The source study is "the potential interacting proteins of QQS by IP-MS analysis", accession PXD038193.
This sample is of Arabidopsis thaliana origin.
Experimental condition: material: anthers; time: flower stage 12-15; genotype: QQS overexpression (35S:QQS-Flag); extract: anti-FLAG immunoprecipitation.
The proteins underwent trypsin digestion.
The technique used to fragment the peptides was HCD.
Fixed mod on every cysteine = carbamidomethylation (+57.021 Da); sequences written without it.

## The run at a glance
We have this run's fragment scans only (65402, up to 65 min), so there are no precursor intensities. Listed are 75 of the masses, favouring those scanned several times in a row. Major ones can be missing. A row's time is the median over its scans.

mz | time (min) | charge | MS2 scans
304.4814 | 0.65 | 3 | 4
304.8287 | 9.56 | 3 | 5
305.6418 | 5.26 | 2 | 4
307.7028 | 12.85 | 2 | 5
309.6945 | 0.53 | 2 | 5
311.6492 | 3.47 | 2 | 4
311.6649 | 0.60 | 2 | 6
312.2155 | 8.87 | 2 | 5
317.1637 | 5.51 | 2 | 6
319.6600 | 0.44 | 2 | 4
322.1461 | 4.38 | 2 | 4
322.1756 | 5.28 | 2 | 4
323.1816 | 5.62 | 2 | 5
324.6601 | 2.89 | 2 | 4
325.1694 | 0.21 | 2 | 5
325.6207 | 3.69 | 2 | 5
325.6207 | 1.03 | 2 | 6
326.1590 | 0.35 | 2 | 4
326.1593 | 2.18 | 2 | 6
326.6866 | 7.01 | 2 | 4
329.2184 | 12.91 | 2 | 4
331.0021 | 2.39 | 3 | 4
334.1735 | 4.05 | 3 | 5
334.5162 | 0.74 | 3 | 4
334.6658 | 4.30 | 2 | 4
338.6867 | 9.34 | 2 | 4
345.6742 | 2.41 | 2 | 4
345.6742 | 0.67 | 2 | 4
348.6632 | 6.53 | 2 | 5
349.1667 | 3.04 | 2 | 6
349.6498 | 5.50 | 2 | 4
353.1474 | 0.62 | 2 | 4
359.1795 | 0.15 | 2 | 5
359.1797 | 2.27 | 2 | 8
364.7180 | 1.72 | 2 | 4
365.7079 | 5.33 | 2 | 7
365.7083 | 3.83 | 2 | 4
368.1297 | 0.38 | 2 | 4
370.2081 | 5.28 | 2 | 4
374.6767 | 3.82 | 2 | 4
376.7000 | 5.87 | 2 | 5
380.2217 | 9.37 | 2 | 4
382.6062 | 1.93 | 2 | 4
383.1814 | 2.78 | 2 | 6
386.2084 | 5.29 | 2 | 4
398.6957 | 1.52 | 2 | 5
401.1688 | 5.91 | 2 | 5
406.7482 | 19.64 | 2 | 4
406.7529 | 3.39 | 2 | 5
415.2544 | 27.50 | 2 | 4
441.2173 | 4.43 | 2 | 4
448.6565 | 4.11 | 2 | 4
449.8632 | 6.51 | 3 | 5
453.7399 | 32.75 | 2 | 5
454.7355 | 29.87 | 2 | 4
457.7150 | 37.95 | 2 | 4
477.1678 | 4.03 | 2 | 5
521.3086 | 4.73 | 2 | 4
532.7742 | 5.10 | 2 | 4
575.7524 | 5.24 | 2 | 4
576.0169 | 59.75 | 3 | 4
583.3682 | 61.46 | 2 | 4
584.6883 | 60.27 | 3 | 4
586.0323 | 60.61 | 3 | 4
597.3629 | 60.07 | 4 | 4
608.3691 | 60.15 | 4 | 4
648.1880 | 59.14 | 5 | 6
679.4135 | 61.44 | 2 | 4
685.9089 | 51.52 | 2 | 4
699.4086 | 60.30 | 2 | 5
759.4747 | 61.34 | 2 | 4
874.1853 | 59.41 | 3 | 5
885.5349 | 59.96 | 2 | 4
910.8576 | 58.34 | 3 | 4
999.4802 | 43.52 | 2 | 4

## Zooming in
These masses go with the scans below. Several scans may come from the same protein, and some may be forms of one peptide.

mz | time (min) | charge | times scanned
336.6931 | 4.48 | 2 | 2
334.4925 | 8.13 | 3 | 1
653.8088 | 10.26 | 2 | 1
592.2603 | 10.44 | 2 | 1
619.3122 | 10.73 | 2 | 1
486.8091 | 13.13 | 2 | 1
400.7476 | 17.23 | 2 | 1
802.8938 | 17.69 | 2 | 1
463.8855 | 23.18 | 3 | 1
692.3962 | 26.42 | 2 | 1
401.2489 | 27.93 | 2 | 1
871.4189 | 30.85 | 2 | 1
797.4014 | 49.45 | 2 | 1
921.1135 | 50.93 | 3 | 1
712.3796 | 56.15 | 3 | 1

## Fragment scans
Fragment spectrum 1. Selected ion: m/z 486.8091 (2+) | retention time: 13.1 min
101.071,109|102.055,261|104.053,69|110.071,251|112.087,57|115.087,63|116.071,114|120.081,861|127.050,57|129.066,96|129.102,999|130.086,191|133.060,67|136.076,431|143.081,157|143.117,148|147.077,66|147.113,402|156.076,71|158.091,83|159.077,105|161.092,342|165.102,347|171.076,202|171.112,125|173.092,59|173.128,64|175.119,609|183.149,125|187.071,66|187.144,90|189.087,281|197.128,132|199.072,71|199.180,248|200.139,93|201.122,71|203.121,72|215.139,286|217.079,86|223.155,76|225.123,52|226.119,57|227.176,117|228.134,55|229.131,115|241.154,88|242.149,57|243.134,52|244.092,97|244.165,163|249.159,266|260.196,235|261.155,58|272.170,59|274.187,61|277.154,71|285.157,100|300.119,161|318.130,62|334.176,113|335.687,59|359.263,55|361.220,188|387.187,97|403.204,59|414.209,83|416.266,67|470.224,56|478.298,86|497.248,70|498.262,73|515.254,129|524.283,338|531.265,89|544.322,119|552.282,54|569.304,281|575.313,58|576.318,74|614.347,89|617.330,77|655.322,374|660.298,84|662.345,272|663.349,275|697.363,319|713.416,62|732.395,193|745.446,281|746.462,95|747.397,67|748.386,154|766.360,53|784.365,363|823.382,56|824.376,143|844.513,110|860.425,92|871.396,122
Top candidate: KVSEAVVLK
Probability correct: 90%
From: Bifunctional aspartokinase/homoserine dehydrogenase 1, chloroplastic (AKHSDH1, Q9SA18)
Fragment matches:
102.055	immonium E
129.102	y1-H2O
130.086	y1-NH3
147.113	y1
260.196	y2
359.263	y3
478.298	precursor-NH3(2+)
498.262	b5-NH3
614.347	b6
713.416	b7
745.446	y7
844.513	y8
Likely also present: TSEMYSVR (2+, m/z 486.72): y1 175.119, b2 189.087, y2 274.187, b3 318.130, y3 361.220, y4 524.283, y5 655.322, y6 784.365, y7 871.396

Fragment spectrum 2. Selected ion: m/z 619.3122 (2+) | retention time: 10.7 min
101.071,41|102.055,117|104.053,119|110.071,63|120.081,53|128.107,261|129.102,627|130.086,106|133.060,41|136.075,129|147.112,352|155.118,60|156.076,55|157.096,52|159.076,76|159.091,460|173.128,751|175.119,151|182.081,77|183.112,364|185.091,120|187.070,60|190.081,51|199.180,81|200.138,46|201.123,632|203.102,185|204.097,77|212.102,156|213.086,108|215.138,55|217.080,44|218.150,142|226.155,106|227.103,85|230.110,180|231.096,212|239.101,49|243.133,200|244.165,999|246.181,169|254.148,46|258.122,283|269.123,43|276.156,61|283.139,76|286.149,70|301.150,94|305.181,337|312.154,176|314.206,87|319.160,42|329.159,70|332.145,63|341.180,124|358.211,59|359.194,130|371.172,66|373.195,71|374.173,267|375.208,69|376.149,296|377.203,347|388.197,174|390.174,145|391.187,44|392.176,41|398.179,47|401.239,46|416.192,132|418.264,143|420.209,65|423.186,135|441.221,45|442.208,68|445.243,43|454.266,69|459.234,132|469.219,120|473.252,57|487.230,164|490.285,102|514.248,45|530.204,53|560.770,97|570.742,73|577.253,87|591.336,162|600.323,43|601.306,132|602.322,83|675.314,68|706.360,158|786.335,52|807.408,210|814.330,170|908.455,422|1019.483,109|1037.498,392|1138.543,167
Top candidate: VTETTDTITEK
Probability correct: 99%
From: Uncharacterized protein (At1g04670, A0A178WIB5)
Fragment matches:
102.055	immonium E
129.102	y1-H2O
130.086	y1-NH3
147.112	y1
173.128	a2
183.112	b2-H2O
201.123	b2
276.156	y2
312.154	b3-H2O
332.145	internal TET
359.194	y3-H2O
377.203	y3
490.285	y4
514.248	b5-H2O
560.770	y10-H2O(2+)
591.336	y5
706.360	y6
807.408	y7
908.455	y8
1019.483	y9-H2O
1037.498	y9
1138.543	y10

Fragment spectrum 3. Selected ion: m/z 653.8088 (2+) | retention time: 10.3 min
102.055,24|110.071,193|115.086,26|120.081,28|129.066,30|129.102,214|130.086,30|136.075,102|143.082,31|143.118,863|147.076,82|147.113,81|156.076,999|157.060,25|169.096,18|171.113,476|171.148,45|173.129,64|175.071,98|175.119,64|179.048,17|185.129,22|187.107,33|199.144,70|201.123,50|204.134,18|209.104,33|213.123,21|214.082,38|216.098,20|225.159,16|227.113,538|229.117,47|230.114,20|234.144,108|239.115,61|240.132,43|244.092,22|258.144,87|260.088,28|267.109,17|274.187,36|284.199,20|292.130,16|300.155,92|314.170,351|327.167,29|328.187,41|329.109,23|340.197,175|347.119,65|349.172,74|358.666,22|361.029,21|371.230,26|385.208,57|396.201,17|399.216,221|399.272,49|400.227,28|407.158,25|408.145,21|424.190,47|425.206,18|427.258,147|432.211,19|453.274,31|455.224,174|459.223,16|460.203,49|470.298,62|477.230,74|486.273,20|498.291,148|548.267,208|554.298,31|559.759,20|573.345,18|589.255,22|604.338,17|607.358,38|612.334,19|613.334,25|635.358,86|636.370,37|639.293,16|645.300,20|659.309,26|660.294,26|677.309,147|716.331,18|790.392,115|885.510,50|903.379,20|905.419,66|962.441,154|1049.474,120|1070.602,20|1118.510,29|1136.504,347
Top candidate: AVSSGDLEAQDSK
Probability correct: 99%
From: Protein TIC110, chloroplastic (TIC110, Q8LPR9)
Fragment matches:
102.055	immonium E
129.102	y1-H2O
130.086	y1-NH3
143.118	a2
147.113	y1
171.113	b2
234.144	y2
240.132	b3-H2O
258.144	b3
260.088	internal SGD
314.170	internal LEA
327.167	b4-H2O
347.119	internal SSGD
349.172	y3
459.223	y4-H2O
460.203	y4-NH3
477.230	y4
548.267	y5
645.300	precursor-NH3(2+)
677.309	y6
790.392	y7
905.419	y8
962.441	y9
1049.474	y10
1136.504	y11

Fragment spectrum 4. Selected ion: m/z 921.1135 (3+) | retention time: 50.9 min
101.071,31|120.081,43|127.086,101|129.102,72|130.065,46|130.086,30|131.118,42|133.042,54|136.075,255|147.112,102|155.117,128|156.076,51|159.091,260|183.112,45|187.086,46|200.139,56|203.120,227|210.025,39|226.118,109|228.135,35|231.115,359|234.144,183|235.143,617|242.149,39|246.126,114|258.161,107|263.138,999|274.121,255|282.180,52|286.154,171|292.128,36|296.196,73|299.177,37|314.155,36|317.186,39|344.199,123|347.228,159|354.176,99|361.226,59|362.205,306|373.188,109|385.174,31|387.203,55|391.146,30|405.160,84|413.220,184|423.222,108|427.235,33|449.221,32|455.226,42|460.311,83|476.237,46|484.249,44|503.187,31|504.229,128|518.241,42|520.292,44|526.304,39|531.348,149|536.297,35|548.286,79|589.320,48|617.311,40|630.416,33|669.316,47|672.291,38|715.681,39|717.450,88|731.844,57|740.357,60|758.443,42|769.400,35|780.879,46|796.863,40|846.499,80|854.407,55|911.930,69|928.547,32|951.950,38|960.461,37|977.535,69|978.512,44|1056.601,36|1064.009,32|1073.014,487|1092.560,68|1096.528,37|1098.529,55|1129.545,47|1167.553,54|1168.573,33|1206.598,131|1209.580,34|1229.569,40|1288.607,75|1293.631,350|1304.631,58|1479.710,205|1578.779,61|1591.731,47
Top candidate: VMLCIPQQTVDTAHAEICGTIFEK
Probability correct: 99%
From: Protein TIC110, chloroplastic (TIC110, Q8LPR9)
Fragment matches:
101.071	immonium Q
120.081	immonium F
129.102	y1-H2O
130.086	y1-NH3
133.042	immonium C(cam)
147.112	y1
203.120	a2
231.115	b2
344.199	b3
354.176	internal PQQ
362.205	internal TIF
387.203	internal LCI
405.160	internal MLC
423.222	y3
455.226	internal PQQT
476.237	a4
484.249	y8(2+)
504.229	b4
518.241	internal MLCI
589.320	a5
617.311	b5
669.316	internal PQQTVD
854.407	y7
951.950	y17-NH3(2+)
960.461	y17(2+)
1064.009	y19-H2O(2+)
1073.014	y19(2+)
1096.528	y9
1129.545	y20(2+)
1167.553	y10
1209.580	y21(2+)
1304.631	y11
1591.731	y14

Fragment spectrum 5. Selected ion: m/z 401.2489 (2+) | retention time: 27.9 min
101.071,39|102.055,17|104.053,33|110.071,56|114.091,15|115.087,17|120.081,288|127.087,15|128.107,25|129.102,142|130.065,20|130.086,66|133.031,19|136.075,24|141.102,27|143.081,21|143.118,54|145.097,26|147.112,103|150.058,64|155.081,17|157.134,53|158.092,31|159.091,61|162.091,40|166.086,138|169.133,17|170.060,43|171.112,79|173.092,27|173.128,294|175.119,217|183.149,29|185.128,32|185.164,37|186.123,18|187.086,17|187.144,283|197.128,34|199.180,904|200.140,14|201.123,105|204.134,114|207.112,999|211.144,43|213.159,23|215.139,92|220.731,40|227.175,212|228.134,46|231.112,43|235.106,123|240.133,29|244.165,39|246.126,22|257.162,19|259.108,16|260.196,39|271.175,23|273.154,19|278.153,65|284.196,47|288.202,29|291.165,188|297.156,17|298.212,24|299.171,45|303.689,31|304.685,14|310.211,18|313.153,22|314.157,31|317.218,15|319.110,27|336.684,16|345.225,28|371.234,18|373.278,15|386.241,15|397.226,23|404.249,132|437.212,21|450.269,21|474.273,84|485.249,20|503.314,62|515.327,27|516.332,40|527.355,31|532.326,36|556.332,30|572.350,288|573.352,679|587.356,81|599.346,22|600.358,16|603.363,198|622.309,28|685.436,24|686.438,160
Top candidate: TIIPVMK
Probability correct: 80%
Runners-up: something else, 20%
From: Bifunctional aspartokinase/homoserine dehydrogenase 1, chloroplastic (AKHSDH1, Q9SA18), if the peptide is right
Fragment matches:
104.053	immonium M
129.102	y1-H2O
130.086	y1-NH3
147.112	y1
187.144	a2
197.128	b2-H2O
215.139	b2
278.153	y2
310.211	b3-H2O
474.273	y4
587.356	y5

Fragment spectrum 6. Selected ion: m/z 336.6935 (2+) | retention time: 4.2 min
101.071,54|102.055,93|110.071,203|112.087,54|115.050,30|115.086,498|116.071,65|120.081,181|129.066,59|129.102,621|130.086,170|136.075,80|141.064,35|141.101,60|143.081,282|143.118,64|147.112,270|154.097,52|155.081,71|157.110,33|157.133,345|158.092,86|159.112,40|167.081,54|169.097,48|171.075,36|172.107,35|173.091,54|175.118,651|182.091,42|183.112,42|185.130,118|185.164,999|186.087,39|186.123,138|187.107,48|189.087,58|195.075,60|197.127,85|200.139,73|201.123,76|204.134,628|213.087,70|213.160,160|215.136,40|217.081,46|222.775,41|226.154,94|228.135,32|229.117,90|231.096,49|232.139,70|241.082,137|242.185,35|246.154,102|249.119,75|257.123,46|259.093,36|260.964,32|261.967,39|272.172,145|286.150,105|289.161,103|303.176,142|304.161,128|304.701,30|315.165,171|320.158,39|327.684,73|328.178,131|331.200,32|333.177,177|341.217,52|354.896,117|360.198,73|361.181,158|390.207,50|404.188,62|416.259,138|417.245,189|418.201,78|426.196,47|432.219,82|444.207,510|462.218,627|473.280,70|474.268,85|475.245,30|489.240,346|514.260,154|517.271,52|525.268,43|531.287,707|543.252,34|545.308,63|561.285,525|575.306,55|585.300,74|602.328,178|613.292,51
Top candidate: QALAGGR
Probability correct: 75%
Runners-up: something else, 25%
From: Bifunctional aspartokinase/homoserine dehydrogenase 1, chloroplastic (AKHSDH1, Q9SA18), if the peptide is right
Fragment matches:
101.071	a1
112.087	immonium R-NH3
158.092	y1-NH3
172.107	a2
175.118	y1
182.091	b2-H2O
232.139	y2
289.161	y3
327.684	precursor-H2O(2+)
328.178	precursor-NH3(2+)
360.198	y4
473.280	y5

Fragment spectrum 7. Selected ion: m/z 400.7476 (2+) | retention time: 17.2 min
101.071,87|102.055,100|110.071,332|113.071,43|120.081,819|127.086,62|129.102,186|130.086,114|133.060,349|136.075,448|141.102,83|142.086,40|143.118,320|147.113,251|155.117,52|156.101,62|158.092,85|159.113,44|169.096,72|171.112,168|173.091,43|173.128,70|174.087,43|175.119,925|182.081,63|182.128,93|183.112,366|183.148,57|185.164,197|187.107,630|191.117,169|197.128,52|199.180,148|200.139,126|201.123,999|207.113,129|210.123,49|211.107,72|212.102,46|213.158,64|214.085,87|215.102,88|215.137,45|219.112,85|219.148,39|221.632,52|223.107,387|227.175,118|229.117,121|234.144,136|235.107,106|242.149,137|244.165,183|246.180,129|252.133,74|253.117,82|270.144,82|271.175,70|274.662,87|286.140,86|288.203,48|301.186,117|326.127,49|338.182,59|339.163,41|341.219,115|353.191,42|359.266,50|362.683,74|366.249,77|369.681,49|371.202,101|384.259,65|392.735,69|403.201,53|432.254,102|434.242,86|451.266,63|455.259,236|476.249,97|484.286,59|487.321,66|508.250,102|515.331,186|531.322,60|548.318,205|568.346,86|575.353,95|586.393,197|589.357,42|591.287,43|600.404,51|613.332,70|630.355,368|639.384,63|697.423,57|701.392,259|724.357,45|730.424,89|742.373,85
Top candidate: DVAAVVVK
Probability correct: 90%
From: Bifunctional aspartokinase/homoserine dehydrogenase 1, chloroplastic (AKHSDH1, Q9SA18)
Fragment matches:
129.102	y1-H2O
130.086	y1-NH3
147.113	y1
187.107	a2
215.102	b2
246.180	y2
286.140	b3
339.163	b4-H2O
586.393	y6

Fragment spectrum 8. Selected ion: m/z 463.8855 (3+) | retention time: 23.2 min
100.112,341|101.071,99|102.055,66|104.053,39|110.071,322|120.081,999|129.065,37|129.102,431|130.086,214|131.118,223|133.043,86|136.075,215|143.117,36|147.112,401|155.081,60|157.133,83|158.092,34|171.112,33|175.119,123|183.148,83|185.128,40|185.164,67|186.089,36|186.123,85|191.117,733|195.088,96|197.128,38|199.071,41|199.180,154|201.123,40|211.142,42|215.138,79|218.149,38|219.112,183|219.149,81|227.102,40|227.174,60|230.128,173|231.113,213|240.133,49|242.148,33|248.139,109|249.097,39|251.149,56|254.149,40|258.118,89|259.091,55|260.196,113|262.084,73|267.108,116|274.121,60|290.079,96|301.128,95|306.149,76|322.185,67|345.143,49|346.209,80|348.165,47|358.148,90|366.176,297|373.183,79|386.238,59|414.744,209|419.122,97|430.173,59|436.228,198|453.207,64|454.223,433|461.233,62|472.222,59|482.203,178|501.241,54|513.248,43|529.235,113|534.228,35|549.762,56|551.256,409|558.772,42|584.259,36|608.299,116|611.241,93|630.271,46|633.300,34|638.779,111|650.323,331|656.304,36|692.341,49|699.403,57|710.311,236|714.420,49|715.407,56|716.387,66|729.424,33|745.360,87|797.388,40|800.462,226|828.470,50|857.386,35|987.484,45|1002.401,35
Top candidate: LCEELHFDAQK
Probability correct: 98%
From: Protein TIC110, chloroplastic (TIC110, Q8LPR9)
Fragment matches:
101.071	immonium Q
102.055	immonium E
110.071	immonium H
120.081	immonium F
129.102	y1-H2O
130.086	y1-NH3
133.043	immonium C(cam)
147.112	y1
274.121	b2
346.209	y3
373.183	y6(2+)
419.122	internal CEE
461.233	y4
549.762	y9-H2O(2+)
558.772	y9(2+)
608.299	y5
630.271	y10-NH3(2+)
638.779	y10(2+)
745.360	y6
987.484	y8
Likely also present: QFVDNFR (2+, m/z 463.23): y1 175.119, y2 322.185, y3 436.228, y4 551.256, y5 650.323, y6 797.388

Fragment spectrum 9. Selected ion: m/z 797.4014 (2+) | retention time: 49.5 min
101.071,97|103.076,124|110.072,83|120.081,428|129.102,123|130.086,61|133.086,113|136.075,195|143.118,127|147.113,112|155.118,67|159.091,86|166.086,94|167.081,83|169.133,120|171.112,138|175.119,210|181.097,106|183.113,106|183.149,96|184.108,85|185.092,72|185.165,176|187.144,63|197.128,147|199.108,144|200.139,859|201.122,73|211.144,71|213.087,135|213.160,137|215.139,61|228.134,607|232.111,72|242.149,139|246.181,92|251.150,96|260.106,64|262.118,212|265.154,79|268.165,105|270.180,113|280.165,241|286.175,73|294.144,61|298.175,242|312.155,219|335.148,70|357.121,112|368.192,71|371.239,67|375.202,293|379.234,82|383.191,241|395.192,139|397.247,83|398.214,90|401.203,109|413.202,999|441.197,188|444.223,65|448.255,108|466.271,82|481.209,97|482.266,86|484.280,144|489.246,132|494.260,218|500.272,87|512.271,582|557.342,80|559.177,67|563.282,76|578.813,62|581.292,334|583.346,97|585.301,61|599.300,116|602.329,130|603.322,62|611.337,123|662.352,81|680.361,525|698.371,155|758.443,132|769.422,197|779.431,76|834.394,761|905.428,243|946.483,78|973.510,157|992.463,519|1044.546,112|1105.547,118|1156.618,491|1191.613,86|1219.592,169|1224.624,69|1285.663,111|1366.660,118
Top candidate: NIFNLSAPGTMICR
Probability correct: 99%
From: Bifunctional aspartokinase/homoserine dehydrogenase 1, chloroplastic (AKHSDH1, Q9SA18)
Fragment matches:
120.081	immonium F
175.119	y1
200.139	a2
228.134	b2
335.148	y2
375.202	b3
489.246	b4
585.301	b5-NH3
602.329	b5
834.394	y7
905.428	y8
992.463	y9
1105.547	y10
1219.592	y11
1366.660	y12

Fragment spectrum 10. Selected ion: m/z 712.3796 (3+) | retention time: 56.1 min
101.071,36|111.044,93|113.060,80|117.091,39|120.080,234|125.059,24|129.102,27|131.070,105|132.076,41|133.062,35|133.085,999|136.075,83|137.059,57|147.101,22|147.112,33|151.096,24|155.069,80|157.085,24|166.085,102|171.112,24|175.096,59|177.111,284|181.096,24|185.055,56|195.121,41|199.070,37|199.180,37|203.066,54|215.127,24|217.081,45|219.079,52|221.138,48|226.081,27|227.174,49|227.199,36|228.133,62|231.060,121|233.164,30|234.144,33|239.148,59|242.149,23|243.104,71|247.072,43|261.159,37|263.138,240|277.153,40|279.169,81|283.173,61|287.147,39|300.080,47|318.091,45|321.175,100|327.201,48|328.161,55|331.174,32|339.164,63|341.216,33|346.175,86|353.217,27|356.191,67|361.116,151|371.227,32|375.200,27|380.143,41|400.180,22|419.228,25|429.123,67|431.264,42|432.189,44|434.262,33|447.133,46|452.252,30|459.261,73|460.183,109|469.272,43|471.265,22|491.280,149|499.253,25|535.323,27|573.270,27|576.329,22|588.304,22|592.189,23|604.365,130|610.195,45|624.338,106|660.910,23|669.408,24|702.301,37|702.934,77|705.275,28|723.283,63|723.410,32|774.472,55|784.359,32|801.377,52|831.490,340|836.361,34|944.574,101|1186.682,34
Top candidate: DDSEYLLLNQLGGILGLSSK
Probability correct: 99%
From: Protein TIC110, chloroplastic (TIC110, Q8LPR9)
Fragment matches:
101.071	immonium Q
129.102	y1-H2O
136.075	immonium Y
147.112	y1
203.066	a2
228.133	internal LGG
231.060	b2
234.144	y2
300.080	b3-H2O
318.091	b3
321.175	y3
341.216	internal LLN
356.191	internal LNQ
371.227	internal LGLS
380.143	internal SEY
429.123	b4-H2O
434.262	y4
447.133	b4
469.272	internal LLNQ
491.280	y5
592.189	b5-H2O
604.365	y6
610.195	b5
705.275	b6-H2O
723.283	b6
774.472	y8
831.490	y9
836.361	b7
944.574	y10
1186.682	y12

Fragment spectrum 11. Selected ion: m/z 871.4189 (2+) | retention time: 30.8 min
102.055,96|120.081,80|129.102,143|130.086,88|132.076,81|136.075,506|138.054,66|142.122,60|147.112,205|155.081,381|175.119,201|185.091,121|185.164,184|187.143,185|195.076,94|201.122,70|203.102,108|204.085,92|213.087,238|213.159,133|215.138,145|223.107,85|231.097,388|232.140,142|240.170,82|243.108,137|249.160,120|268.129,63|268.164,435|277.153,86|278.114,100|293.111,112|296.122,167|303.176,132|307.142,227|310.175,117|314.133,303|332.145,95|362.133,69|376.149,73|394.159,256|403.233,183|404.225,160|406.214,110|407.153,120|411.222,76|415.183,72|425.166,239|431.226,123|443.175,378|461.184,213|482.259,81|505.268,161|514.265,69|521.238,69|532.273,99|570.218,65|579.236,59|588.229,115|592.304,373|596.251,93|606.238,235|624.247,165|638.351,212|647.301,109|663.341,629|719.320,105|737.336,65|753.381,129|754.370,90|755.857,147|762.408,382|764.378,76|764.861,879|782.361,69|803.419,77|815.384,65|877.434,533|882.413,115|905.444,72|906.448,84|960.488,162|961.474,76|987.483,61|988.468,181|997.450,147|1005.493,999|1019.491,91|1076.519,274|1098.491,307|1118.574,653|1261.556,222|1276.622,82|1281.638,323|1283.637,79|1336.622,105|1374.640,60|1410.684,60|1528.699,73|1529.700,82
Top candidate: ETTEYIQDVASTTAGR
Probability correct: 99%
From: Uncharacterized protein (At1g04670, A0A178WIB5)
Fragment matches:
102.055	a1
136.075	immonium Y
175.119	y1
203.102	a2
213.087	b2-H2O
231.097	b2
232.140	y2
249.160	internal YI-CO
277.153	internal YI
293.111	internal EY
303.176	y3
314.133	b3-H2O
332.145	b3
376.149	internal TEY-H2O
394.159	internal TEY
404.225	y4
443.175	b4-H2O
461.184	b4
505.268	y5
592.304	y6
596.251	a5
606.238	b5-H2O
624.247	b5
663.341	y7
719.320	b6-H2O
737.336	b6
762.408	y8
877.434	y9
987.483	y10-H2O
988.468	y10-NH3
1005.493	y10
1118.574	y11
1281.638	y12
1410.684	y13

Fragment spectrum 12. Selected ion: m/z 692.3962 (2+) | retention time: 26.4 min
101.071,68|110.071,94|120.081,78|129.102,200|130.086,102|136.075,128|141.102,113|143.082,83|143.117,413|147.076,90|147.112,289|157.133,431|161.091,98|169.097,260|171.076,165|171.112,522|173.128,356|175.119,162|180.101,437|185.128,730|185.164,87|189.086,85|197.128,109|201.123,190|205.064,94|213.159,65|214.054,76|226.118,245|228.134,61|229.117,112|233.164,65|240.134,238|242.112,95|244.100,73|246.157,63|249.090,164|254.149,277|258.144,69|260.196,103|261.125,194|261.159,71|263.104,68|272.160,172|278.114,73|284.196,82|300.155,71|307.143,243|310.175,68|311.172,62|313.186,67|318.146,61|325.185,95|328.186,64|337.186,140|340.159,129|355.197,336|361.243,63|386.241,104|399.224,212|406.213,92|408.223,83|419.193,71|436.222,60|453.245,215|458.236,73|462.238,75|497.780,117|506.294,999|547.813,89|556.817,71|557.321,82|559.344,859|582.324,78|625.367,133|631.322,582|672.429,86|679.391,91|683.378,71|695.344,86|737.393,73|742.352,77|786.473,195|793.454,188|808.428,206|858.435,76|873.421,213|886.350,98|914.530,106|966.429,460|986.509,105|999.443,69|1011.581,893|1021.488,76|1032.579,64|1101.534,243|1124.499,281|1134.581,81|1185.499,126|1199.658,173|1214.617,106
Top candidate: IASTPQNIPTTLK
Probability correct: 99%
From: Bifunctional aspartokinase/homoserine dehydrogenase 1, chloroplastic (AKHSDH1, Q9SA18) (or a close relative)
Fragment matches:
101.071	immonium Q
129.102	y1-H2O
130.086	y1-NH3
147.112	y1
157.133	a2
185.128	b2
254.149	b3-H2O
260.196	y2
272.160	b3
300.155	internal PTT
325.185	internal NIP
340.159	internal PQN
355.197	b4-H2O
361.243	y3
453.245	internal PQNI
497.780	y9-NH3(2+)
506.294	y9(2+)
547.813	y10-H2O(2+)
556.817	y10(2+)
557.321	y10(2+) iso1
559.344	y5
672.429	y6
786.473	y7
914.530	y8
1011.581	y9
1199.658	y11

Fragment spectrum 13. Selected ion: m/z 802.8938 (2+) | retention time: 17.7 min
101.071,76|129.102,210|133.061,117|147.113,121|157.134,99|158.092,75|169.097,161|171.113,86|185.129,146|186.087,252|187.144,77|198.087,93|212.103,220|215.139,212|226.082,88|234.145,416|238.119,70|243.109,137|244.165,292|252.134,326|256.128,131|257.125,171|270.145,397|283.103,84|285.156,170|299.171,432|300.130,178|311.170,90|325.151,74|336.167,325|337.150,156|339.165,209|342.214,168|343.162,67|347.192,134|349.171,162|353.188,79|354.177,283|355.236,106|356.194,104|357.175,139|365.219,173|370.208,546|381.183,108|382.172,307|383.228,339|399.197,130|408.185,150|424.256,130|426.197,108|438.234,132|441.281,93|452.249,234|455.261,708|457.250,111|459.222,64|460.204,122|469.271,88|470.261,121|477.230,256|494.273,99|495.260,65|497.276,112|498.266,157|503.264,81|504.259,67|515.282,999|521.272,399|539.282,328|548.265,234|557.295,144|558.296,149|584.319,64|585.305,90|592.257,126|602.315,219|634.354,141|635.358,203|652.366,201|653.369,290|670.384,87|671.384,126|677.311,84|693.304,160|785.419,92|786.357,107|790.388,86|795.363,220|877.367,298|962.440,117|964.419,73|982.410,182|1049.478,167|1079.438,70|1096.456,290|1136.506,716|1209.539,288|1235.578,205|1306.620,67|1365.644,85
Relative to scan 3, the neutral mass is about 298.17 Da heavier. Shared peaks include scan 3's y3, y4, y5, y6, y7, y9, y10 and y11. Moved by the same mass: that scan's b2 to 469.271 (b5 here).
Top candidate: LANAVSSGDLEAQDSK
Probability correct: 99%
From: Protein TIC110, chloroplastic (TIC110, Q8LPR9)
Fragment matches:
101.071	immonium Q
129.102	y1-H2O
147.113	y1
157.134	a2
185.129	b2
234.145	y2
257.125	internal ANA
285.156	internal NAV
299.171	b3
342.214	a4
349.171	y3
356.194	internal ANAV
370.208	b4
441.281	a5
452.249	b5-NH3
459.222	y4-H2O
460.204	y4-NH3
469.271	b5
477.230	y4
539.282	b6-NH3
548.265	y5
677.311	y6
790.388	y7
962.440	y9
1049.478	y10
1136.506	y11
1235.578	y12
1306.620	y13

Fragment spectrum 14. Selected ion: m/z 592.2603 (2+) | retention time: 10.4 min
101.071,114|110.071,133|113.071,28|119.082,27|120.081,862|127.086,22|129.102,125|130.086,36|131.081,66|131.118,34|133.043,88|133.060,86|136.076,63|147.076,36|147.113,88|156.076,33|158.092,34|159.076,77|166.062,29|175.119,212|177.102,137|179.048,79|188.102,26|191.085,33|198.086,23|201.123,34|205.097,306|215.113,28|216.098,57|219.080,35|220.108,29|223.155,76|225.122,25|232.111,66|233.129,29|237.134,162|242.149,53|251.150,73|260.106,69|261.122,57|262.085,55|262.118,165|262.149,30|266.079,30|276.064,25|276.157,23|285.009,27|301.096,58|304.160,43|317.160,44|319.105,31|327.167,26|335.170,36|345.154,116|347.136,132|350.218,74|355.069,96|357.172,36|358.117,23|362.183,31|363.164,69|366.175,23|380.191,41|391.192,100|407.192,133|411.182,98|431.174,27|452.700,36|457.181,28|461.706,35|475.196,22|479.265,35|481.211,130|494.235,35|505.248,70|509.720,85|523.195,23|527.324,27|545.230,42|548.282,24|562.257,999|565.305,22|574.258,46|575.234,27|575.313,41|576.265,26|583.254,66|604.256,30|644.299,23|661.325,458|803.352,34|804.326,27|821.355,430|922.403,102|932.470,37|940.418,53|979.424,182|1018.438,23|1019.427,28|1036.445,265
Top candidate: FGGTCVGNSER
Probability correct: 99%
From: Bifunctional aspartokinase/homoserine dehydrogenase 1, chloroplastic (AKHSDH1, Q9SA18)
Fragment matches:
120.081	immonium F
131.081	internal GT-CO
133.043	immonium C(cam)
158.092	y1-NH3
159.076	internal GT
175.119	y1
177.102	a2
198.086	internal GGT-H2O
205.097	b2
216.098	internal GGT
232.111	internal CV-CO
260.106	internal CV
262.085	internal TC
262.118	b3
301.096	internal GTC-H2O
304.160	y2
319.105	internal GTC
335.170	a4
345.154	b4-H2O
363.164	b4
391.192	y3
411.182	y7(2+)
452.700	y8-H2O(2+)
461.706	y8(2+)
481.211	y9-H2O(2+)
509.720	y10-H2O(2+)
523.195	b5
545.230	y5-NH3
562.257	y5
583.254	precursor-H2O(2+)
604.256	b6-H2O
644.299	y6-NH3
661.325	y6
803.352	y7-H2O
804.326	y7-NH3
821.355	y7
922.403	y8
979.424	y9
1018.438	y10-H2O
1019.427	y10-NH3
1036.445	y10

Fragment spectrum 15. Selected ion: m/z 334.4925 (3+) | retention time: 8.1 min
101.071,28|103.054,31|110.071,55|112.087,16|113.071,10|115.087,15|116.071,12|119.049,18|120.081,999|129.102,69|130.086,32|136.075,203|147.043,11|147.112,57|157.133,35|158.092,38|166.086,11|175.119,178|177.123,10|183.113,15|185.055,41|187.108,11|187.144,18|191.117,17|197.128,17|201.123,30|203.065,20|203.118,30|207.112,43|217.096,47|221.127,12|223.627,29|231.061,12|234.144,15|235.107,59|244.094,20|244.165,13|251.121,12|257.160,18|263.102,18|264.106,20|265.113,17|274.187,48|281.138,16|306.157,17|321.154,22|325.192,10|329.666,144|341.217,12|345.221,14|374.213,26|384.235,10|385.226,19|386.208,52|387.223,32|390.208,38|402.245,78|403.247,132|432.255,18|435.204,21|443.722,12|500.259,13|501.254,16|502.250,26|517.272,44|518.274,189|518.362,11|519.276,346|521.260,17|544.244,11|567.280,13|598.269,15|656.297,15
Top candidate: DDLPDRDR
Probability correct: 90%
From: Protein TIC110, chloroplastic (TIC110, Q8LPR9)
Fragment matches:
112.087	immonium R-NH3
158.092	y1-NH3
175.119	y1
203.065	a2
223.627	y3(2+)
231.061	b2
281.138	y4(2+)
321.154	y5-NH3(2+)
329.666	y5(2+)
386.208	y6(2+)
435.204	y7-NH3(2+)
443.722	y7(2+)
544.244	y4-NH3

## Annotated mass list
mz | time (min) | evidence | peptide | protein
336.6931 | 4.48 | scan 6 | QALAGGR (uncertain) | AKHSDH1, if the peptide is right
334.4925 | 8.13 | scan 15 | DDLPDRDR | TIC110
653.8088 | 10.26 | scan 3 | AVSSGDLEAQDSK | TIC110
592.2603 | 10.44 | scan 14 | FGGTCVGNSER | AKHSDH1
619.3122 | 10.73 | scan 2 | VTETTDTITEK | Uncharacterized protein (A0A178WIB5)
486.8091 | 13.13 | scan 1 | KVSEAVVLK | AKHSDH1
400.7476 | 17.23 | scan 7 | DVAAVVVK | AKHSDH1
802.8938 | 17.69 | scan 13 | LANAVSSGDLEAQDSK | TIC110
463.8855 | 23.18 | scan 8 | LCEELHFDAQK | TIC110
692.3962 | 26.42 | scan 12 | IASTPQNIPTTLK | AKHSDH1 (or a close relative)
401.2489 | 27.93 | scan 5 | TIIPVMK (uncertain) | AKHSDH1, if the peptide is right
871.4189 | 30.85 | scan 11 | ETTEYIQDVASTTAGR | Uncharacterized protein (A0A178WIB5)
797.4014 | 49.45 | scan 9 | NIFNLSAPGTMICR | AKHSDH1
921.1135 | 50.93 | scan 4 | VMLCIPQQTVDTAHAEICGTIFEK | TIC110
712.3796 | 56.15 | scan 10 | DDSEYLLLNQLGGILGLSSK | TIC110

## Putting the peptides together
- Scans 1, 7, 9, 12 and 14: 5 peptides of Bifunctional aspartokinase/homoserine dehydrogenase 1, chloroplastic (AKHSDH1, Q9SA18). These scans cover residues 89-99, 102-109, 273-285, 321-329 and 366-379 of its 911 residues. 1 of the peptides could also come from a close relative. Scans 5 and 6 may belong here too.
- Scans 2 and 11: 2 peptides of Uncharacterized protein (At1g04670, A0A178WIB5). These scans cover residues 62-77 and 89-99 of its 126 residues.
- Scans 3, 4, 8, 10, 13 and 15: 6 peptides of Protein TIC110, chloroplastic (TIC110, Q8LPR9). These scans cover residues 478-493, 500-510, 545-568, 710-717 and 747-766 of its 1016 residues.